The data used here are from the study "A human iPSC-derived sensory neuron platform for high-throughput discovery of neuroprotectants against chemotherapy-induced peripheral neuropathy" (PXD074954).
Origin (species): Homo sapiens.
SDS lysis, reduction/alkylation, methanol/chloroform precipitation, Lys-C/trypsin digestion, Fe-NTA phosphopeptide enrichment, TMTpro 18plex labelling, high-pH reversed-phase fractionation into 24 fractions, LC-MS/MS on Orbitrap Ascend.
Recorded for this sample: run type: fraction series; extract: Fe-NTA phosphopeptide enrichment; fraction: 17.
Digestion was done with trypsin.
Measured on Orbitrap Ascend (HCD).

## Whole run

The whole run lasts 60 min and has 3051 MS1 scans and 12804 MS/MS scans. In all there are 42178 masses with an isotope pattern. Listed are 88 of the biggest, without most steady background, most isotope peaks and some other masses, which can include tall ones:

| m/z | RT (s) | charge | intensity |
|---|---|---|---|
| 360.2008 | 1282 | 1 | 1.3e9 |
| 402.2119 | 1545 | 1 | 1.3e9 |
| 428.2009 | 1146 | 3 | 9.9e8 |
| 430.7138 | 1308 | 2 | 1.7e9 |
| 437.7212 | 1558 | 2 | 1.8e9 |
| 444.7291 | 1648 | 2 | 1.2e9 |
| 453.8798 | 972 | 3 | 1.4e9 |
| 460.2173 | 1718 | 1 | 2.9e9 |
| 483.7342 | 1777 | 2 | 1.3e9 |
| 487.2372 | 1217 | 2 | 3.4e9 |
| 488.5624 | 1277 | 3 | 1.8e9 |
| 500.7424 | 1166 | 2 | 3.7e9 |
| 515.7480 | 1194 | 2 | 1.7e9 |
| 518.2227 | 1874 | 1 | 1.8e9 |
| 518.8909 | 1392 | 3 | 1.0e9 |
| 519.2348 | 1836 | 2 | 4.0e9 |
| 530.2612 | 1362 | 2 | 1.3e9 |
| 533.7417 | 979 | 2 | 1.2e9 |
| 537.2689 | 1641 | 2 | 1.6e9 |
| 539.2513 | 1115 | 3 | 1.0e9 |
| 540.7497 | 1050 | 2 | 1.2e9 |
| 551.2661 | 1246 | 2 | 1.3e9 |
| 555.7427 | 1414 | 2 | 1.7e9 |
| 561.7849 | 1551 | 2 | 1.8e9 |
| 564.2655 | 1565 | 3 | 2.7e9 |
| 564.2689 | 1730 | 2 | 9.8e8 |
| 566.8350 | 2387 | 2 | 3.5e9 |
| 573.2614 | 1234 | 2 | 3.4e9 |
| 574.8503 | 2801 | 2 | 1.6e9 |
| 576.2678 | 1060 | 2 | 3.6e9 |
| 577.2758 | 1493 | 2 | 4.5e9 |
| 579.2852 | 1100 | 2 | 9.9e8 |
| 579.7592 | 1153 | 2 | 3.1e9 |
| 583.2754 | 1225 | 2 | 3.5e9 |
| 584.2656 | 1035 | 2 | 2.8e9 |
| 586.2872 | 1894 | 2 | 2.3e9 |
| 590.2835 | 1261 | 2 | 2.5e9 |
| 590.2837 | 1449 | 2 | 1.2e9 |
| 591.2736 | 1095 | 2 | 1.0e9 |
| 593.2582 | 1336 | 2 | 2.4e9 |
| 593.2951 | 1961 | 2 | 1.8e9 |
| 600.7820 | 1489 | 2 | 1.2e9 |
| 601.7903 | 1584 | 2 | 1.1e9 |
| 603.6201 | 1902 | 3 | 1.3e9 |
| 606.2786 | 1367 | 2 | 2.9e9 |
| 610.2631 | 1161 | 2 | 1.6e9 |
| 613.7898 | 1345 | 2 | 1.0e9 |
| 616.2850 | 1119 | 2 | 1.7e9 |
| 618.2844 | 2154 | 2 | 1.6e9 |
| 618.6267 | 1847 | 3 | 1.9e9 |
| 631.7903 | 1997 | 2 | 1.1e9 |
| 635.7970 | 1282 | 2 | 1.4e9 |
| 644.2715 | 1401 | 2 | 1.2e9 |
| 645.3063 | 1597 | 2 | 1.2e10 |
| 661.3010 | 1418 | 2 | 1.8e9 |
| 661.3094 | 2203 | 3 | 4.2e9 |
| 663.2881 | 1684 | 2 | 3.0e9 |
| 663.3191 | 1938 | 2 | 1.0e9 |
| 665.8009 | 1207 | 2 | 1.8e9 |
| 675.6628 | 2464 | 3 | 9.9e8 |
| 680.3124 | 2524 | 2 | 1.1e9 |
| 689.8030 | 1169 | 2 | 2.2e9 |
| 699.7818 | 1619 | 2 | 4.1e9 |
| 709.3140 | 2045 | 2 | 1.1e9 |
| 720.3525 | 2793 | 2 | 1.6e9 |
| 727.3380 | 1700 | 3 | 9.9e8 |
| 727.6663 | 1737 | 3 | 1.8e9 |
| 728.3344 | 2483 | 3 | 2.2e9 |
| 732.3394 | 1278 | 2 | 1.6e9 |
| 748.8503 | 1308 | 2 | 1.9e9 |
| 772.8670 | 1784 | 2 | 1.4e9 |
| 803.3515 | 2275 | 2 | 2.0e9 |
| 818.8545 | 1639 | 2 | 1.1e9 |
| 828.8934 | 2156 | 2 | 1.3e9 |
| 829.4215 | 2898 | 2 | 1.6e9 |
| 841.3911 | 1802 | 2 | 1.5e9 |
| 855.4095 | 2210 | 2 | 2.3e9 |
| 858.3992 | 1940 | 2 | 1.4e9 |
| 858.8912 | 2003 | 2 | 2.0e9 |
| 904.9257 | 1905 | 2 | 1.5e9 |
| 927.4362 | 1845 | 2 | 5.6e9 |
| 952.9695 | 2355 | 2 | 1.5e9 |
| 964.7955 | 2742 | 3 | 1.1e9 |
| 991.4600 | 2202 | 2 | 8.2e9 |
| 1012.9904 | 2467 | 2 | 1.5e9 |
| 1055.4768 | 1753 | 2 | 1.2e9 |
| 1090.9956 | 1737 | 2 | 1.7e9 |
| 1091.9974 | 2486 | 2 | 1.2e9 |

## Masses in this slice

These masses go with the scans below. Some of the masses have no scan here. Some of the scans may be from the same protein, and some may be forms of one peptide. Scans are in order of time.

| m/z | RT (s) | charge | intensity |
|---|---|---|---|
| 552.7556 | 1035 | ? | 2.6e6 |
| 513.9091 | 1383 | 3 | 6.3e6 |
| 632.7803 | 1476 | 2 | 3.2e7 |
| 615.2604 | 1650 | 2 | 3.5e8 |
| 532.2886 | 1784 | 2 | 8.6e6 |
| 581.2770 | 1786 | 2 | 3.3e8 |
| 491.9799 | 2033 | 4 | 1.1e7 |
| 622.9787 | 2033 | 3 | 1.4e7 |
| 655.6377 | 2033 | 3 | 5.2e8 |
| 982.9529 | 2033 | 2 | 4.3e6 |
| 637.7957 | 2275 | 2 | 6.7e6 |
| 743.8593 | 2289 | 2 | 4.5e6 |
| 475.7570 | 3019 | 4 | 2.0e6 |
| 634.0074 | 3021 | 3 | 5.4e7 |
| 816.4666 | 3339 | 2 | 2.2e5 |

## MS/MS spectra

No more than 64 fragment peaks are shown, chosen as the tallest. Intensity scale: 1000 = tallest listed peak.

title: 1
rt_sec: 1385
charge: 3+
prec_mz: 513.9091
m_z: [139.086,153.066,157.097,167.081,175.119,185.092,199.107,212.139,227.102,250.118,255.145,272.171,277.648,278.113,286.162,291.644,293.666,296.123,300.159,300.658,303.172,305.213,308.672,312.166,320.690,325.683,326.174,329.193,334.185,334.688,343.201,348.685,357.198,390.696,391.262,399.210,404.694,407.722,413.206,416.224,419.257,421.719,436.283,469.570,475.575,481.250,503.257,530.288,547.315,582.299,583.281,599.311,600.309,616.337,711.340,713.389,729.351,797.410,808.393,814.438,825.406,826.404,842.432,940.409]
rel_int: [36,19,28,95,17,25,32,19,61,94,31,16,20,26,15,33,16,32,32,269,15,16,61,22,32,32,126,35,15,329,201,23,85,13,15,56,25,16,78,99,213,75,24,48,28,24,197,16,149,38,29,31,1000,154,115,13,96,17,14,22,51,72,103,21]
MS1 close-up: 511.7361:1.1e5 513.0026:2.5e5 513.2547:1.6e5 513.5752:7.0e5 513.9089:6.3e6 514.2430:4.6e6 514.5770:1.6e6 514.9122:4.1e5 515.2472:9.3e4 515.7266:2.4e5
Sequence: [+304.2071]-NQS[+79.9663]PEPSSGPR (prob. 0.99)
From: Raftlin (RFTN1, Q14699)
Peak annotations: 175.119 [y1], 272.171 [y2], 329.193 [y3], 416.224 [y4], 503.257 [y5], 600.309 [y6], 300.658 [y6²⁺], 729.351 [y7], 826.404 [y8], 419.257 [b1], 547.315 [b2], 940.409 [b5], 255.145 [y2-NH3], 312.166 [y3-NH3], 582.299 [y6-H2O], 583.281 [y6-NH3], 711.340 [y7-H2O], 808.393 [y8-H2O], 530.288 [b2-NH3], 616.337 [b3-H3PO4], 713.389 [b4-H3PO4], 842.432 [b5-H3PO4], 391.262 [a1], 481.250 [precursor-H3PO4³⁺], 157.097 [int PS-CO], 167.081 [int PS-H2O], 185.092 [int PS], 199.107 [int PE-CO], 227.102 [int PE], 305.213 [cleaved tag]

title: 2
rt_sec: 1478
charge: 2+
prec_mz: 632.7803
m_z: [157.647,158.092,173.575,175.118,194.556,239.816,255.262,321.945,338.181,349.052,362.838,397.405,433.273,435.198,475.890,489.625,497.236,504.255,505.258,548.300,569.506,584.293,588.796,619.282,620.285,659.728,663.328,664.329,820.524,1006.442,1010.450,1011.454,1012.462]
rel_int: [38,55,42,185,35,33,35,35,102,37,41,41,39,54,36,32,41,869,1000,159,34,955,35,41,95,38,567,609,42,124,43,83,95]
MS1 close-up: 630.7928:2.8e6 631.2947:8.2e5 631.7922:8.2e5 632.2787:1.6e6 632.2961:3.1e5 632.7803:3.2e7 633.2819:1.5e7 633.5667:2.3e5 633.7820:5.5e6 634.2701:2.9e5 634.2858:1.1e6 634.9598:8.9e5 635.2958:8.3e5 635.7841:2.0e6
Sequence: [+304.2071]-QDDPS[+79.9663]YR (prob. 0.98)
From: Catenin beta-1 (CTNNB1, P35222)
Peak annotations: 175.118 [y1], 338.181 [y2], 433.273 [b1], 548.300 [b2], 663.328 [b3], 158.092 [y1-NH3], 504.255 [y4-H3PO4], 619.282 [y5-H3PO4]

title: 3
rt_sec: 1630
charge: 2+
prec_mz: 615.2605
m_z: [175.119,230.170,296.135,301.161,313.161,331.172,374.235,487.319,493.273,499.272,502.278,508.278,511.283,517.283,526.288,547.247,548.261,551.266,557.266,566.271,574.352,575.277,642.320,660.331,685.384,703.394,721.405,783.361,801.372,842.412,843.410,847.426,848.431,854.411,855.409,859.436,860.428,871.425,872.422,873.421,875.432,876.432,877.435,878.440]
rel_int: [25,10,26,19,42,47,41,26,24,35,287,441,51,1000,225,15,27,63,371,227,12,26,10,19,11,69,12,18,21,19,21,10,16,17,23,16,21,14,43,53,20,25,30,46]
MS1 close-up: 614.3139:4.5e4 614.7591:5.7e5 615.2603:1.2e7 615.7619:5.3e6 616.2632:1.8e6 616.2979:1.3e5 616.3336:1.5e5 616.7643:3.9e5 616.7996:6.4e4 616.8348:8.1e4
Sequence: [+304.2071]-S[+79.9663]ISESS[+79.9663]R (prob. 0.50); [+304.2071]-S[+79.9663]ISES[+79.9663]SR (prob. 0.40)
From: Pinin (PNN, Q9H307) (or a close relative)
Peak annotations, assuming the first: 175.119 [y1], 801.372 [b4], 331.172 [y3-H3PO4], 547.247 [y5-H3PO4], 660.331 [y6-H3PO4], 487.319 [b2-H3PO4], 574.352 [b3-H3PO4], 703.394 [b4-H3PO4], 783.361 [b4-H2O], 566.271 [precursor-H3PO4²⁺]

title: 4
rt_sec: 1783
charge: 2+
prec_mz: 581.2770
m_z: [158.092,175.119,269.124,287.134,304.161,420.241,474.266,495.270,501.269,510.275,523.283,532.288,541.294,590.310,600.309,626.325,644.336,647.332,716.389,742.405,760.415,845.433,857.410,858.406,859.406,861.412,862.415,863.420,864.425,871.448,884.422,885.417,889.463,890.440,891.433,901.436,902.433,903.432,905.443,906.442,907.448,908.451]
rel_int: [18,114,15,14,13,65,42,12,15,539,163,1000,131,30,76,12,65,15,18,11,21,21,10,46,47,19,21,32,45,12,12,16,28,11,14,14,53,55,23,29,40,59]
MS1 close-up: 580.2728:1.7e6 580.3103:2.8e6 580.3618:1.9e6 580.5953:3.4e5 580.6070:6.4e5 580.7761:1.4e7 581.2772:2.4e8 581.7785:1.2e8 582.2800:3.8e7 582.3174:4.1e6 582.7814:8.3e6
Sequence: [+304.2071]-DTS[+79.9663]GLER (prob. 0.75); [+304.2071]-DT[+79.9663]SGLER (prob. 0.25)
From: Pinin (PNN, Q9H307)
Peak annotations, assuming the first: 175.119 [y1], 304.161 [y2], 474.266 [y4], 420.241 [b1], 158.092 [y1-NH3], 287.134 [y2-NH3], 644.336 [y6-H3PO4], 590.310 [b3-H3PO4], 647.332 [b4-H3PO4], 760.415 [b5-H3PO4], 889.463 [b6-H3PO4], 532.288 [precursor-H3PO4²⁺]

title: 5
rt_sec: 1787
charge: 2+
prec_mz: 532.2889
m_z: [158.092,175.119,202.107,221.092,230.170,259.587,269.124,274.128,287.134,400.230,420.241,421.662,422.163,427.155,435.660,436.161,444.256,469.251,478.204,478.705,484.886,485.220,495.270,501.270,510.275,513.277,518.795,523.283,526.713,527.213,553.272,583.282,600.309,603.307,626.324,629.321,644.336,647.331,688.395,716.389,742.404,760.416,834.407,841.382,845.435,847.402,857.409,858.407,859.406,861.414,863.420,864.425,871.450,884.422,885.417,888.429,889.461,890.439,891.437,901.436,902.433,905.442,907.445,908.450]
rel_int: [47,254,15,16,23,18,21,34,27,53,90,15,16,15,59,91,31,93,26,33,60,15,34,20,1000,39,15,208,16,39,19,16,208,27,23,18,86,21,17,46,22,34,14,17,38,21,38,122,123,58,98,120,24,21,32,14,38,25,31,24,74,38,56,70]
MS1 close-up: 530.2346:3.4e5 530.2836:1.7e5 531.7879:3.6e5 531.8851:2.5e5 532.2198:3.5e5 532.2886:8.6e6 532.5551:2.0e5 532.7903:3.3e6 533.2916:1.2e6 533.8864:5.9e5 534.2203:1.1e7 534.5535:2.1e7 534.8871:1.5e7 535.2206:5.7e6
Sequence: [+304.2071]-DTS[-18.0106]GLER (prob. 0.65); [+304.2071]-DT[-18.0106]SGLER (prob. 0.25)
From: Pinin (PNN, Q9H307)
Peak annotations, assuming the first: 175.119 [y1], 644.336 [y6], 420.241 [b1], 647.331 [b4], 760.416 [b5], 889.461 [b6], 158.092 [y1-NH3], 287.134 [y2-NH3], 626.324 [y6-H2O], 629.321 [b4-H2O], 742.404 [b5-H2O], 871.450 [b6-H2O], 523.283 [precursor-H2O²⁺]

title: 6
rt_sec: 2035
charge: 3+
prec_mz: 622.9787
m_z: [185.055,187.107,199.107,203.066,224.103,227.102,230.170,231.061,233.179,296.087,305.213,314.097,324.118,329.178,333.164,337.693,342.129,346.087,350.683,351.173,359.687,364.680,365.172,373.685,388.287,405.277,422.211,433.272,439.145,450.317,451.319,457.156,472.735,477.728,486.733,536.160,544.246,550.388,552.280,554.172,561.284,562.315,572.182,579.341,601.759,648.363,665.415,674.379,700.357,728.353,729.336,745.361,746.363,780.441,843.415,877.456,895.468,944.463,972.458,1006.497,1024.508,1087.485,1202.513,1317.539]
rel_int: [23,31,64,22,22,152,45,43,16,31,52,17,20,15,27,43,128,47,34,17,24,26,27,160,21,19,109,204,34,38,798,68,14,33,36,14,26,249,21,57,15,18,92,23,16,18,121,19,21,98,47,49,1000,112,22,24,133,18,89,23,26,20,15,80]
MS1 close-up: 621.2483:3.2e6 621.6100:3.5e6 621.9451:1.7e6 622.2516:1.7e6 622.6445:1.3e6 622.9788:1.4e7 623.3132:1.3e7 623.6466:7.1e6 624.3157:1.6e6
Sequence: [+304.2071]-QES[-18.0106]DPEDDDVK[+304.2071] (prob. 0.80); [+304.2071]-QESD[-18.0106]PEDDDVK[+304.2071] (prob. 0.05)
From: Pinin (PNN, Q9H307)
Peak annotations, assuming the first: 451.319 [y1], 550.388 [y2], 665.415 [y3], 780.441 [y4], 895.468 [y5], 1024.508 [y6], 561.284 [y7²⁺], 433.272 [b1], 562.315 [b2], 746.363 [b4], 843.415 [b5], 972.458 [b6], 1087.485 [b7], 1202.513 [b8], 1317.539 [b9], 877.456 [y5-H2O], 1006.497 [y6-H2O], 552.280 [y7-H2O²⁺], 728.353 [b4-H2O], 729.336 [b4-NH3], 405.277 [a1], 944.463 [a6], 185.055 [int S[-18.0106]D], 199.107 [int PE-CO], 203.066 [int DD-CO], 227.102 [int PE], 231.061 [int DD], 296.087 [int ES[-18.0106]D-H2O], 314.097 [int ES[-18.0106]D], 324.118 [int DPE-H2O], 342.129 [int DPE], 346.087 [int DDD], 457.156 [int DPED], 572.182 [int PEDDD], 305.213 [cleaved tag]

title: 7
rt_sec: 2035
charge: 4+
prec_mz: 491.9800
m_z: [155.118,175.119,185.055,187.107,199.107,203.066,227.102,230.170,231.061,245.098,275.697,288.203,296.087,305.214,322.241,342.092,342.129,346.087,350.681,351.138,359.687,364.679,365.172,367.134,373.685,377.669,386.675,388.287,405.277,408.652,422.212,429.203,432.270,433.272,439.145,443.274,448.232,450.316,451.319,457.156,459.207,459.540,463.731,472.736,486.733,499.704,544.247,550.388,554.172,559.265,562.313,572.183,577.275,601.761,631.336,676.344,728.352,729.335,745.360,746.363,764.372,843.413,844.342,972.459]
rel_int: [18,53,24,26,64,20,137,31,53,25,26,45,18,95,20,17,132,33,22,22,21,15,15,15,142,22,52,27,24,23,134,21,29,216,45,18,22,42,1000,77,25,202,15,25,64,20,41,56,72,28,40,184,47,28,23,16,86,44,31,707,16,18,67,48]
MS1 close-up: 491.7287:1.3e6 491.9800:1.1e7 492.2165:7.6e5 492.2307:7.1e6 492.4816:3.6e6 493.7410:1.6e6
Sequence: [+304.2071]-QES[+79.9663]DPEDDDVK[+304.2071] (prob. 0.99)
From: Pinin (PNN, Q9H307)
Peak annotations: 451.319 [y1], 550.388 [y2], 275.697 [y2²⁺], 448.232 [y5²⁺], 433.272 [b1], 562.313 [b2], 844.342 [b4], 631.336 [b3-H3PO4], 746.363 [b4-H3PO4], 843.413 [b5-H3PO4], 972.459 [b6-H3PO4], 405.277 [a1], 199.107 [int PE-CO], 203.066 [int DD-CO], 227.102 [int PE], 231.061 [int DD], 342.129 [int DPE], 346.087 [int DDD], 457.156 [int DPED], 572.183 [int PEDDD], 305.214 [cleaved tag]

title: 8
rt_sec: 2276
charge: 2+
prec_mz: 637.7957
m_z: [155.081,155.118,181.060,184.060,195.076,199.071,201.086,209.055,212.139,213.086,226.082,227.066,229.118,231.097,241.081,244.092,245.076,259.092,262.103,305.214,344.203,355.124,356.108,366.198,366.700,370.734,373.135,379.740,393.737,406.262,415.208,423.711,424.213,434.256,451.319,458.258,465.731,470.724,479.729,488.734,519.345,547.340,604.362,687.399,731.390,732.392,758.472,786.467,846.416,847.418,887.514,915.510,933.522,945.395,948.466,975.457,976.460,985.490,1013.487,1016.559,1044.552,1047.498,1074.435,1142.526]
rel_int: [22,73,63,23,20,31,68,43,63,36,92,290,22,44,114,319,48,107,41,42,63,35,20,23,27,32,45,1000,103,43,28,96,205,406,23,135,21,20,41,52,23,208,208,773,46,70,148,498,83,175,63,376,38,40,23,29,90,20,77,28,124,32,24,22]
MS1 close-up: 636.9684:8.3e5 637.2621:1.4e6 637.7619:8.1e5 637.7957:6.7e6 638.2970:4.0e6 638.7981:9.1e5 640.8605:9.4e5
Sequence: [+304.2071]-ELGT[+79.9663]VEEN (prob. 0.99)
From: Raftlin (RFTN1, Q14699)
Peak annotations: 262.103 [y2], 434.256 [b1], 547.340 [b2], 604.362 [b3], 1013.487 [b6], 1142.526 [b7], 244.092 [y2-H2O], 245.076 [y2-NH3], 373.135 [y3-H2O], 687.399 [b4-H3PO4], 786.467 [b5-H3PO4], 915.510 [b6-H3PO4], 1044.552 [b7-H3PO4], 406.262 [a1], 519.345 [a2], 985.490 [a6], 229.118 [int VE], 231.097 [int EE-CO], 241.081 [int EE-H2O], 259.092 [int EE], 305.214 [cleaved tag]

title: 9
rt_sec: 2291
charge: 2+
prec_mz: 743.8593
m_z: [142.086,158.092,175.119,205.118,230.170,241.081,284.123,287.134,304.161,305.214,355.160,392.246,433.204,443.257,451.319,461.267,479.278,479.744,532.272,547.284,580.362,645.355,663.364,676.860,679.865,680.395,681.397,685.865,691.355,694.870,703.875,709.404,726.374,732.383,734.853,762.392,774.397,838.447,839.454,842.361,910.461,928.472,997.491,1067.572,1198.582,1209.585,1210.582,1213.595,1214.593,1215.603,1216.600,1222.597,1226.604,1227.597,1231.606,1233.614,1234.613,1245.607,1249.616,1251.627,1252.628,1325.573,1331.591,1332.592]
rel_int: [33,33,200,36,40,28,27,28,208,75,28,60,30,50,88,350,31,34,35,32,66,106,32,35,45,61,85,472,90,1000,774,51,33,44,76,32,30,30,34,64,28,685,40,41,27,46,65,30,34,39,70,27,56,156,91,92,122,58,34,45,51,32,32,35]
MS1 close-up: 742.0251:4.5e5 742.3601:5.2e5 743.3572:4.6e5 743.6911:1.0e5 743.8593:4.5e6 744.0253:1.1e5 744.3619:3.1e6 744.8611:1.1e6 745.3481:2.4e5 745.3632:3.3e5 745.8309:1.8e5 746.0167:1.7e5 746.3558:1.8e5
Sequence: [+304.2071]-SS[+79.9663]PGEIVEER (prob. 0.99)
From: NEDD4-binding protein 2 (N4BP2, Q86UW6)
Peak annotations: 175.119 [y1], 304.161 [y2], 433.204 [y3], 532.272 [y4], 645.355 [y5], 774.397 [y6], 928.472 [y8], 392.246 [b1], 842.361 [b5], 158.092 [y1-NH3], 287.134 [y2-NH3], 910.461 [y8-H2O], 997.491 [y9-H3PO4], 461.267 [b2-H3PO4], 694.870 [precursor-H3PO4²⁺], 734.853 [precursor-H2O²⁺], 284.123 [int PGE], 305.214 [cleaved tag]

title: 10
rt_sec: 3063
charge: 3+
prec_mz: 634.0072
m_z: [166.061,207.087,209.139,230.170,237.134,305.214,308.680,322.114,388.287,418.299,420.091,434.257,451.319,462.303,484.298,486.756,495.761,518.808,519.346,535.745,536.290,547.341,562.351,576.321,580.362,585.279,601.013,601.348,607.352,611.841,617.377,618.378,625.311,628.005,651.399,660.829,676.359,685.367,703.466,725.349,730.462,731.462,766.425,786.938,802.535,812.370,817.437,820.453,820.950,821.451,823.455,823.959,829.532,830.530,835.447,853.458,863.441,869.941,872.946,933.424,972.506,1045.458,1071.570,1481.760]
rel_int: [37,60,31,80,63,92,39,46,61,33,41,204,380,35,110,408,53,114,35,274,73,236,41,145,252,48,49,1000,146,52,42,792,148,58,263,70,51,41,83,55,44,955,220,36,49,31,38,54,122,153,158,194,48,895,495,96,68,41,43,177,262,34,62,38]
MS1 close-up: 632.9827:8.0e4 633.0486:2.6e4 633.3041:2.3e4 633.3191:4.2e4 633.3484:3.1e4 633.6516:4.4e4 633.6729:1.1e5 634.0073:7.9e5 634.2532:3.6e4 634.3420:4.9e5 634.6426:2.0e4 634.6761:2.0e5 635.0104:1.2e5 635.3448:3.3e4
Sequence: [+304.2071]-EIAIVHS[+79.9663]DAEK[+304.2071] (prob. 0.99)
From: Pinin (PNN, Q9H307)
Peak annotations: 451.319 [y1], 580.362 [y2], 651.399 [y3], 766.425 [y4], 933.424 [y5], 535.745 [y6²⁺], 585.279 [y7²⁺], 434.257 [b1], 547.341 [b2], 618.378 [b3], 731.462 [b4], 830.530 [b5], 484.298 [b6²⁺], 625.311 [b8²⁺], 660.829 [b9²⁺], 725.349 [b10²⁺], 562.351 [y2-H2O], 835.447 [y5-H3PO4], 972.506 [y6-H3PO4], 486.756 [y6-H3PO4²⁺], 1071.570 [y7-H3PO4], 536.290 [y7-H3PO4²⁺], 518.808 [b7-H3PO4²⁺], 576.321 [b8-H3PO4²⁺], 611.841 [b9-H3PO4²⁺], 676.359 [b10-H3PO4²⁺], 519.346 [a2], 703.466 [a4], 802.535 [a5], 601.348 [precursor-H3PO4³⁺], 628.005 [precursor-H2O³⁺], 209.139 [int VH-CO], 237.134 [int VH], 420.091 [int HS[+79.9663]D], 305.214 [cleaved tag]

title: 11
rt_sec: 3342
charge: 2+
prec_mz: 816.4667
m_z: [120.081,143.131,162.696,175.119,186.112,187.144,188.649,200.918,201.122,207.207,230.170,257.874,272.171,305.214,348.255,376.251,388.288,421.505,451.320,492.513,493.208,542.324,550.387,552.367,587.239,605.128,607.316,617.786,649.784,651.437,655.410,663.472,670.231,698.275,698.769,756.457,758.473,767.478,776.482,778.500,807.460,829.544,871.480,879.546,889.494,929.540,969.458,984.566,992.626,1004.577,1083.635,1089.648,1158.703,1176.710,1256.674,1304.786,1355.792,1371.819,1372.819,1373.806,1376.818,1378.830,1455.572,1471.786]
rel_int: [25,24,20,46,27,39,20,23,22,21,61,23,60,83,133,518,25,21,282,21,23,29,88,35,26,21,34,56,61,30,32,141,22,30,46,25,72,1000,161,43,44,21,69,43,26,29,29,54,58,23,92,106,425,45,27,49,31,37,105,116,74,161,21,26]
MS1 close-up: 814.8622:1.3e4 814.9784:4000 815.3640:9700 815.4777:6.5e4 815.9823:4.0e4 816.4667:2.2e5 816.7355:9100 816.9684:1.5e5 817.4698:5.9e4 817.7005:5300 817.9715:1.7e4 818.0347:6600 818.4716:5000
Sequence: [+304.2071]-APS[+79.9663]LTDLVK[+304.2071] (prob. 0.99)
From: Zinc finger protein 609 (ZNF609, O15014)
Peak annotations: 451.320 [y1], 550.387 [y2], 663.472 [y3], 778.500 [y4], 879.546 [y5], 992.626 [y6], 1256.674 [y8], 376.251 [b1], 969.458 [b6], 1158.703 [y8-H3PO4], 542.324 [b3-H3PO4], 655.410 [b4-H3PO4], 756.457 [b5-H3PO4], 871.480 [b6-H3PO4], 984.566 [b7-H3PO4], 1083.635 [b8-H3PO4], 348.255 [a1], 767.478 [precursor-H3PO4²⁺], 807.460 [precursor-H2O²⁺], 305.214 [cleaved tag]

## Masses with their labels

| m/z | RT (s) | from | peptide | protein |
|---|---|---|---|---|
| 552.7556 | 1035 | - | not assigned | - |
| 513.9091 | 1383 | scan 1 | [+304.2071]-NQS[+79.9663]PEPSSGPR | RFTN1 |
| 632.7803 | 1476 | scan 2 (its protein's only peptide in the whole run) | [+304.2071]-QDDPS[+79.9663]YR | CTNNB1 (rests on one peptide) |
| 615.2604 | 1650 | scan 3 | [+304.2071]-S[+79.9663]ISESS[+79.9663]R (site uncertain) | PNN (or a close relative) |
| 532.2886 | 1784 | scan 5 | [+304.2071]-DTS[-18.0106]GLER (site uncertain) | PNN |
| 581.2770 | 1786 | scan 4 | [+304.2071]-DTS[+79.9663]GLER (site uncertain) | PNN |
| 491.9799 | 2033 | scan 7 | [+304.2071]-QES[+79.9663]DPEDDDVK[+304.2071] | PNN |
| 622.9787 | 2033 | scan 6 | [+304.2071]-QES[-18.0106]DPEDDDVK[+304.2071] (site uncertain) | PNN |
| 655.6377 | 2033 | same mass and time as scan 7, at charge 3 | [+304.2071]-QES[+79.9663]DPEDDDVK[+304.2071] | PNN |
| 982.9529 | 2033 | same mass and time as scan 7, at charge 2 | [+304.2071]-QES[+79.9663]DPEDDDVK[+304.2071] | PNN |
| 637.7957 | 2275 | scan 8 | [+304.2071]-ELGT[+79.9663]VEEN | RFTN1 |
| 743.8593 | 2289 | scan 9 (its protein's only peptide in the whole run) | [+304.2071]-SS[+79.9663]PGEIVEER | N4BP2 (rests on one peptide) |
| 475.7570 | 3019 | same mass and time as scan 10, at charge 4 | [+304.2071]-EIAIVHS[+79.9663]DAEK[+304.2071] | PNN |
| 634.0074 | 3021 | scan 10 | [+304.2071]-EIAIVHS[+79.9663]DAEK[+304.2071] | PNN |
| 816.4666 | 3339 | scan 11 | [+304.2071]-APS[+79.9663]LTDLVK[+304.2071] | ZNF609 |

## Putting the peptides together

- Scans 1 and 8: 2 peptides of Raftlin (RFTN1, Q14699). These scans cover residues 218-228 and 571-578 of its 578 residues.
- Scans 3, 4, 5, 6, 7 and 10: 4 peptides of Pinin (PNN, Q9H307). These scans cover residues 98-108, 341-351, 656-662 and 690-696 of its 717 residues. 1 of the peptides could also come from a close relative.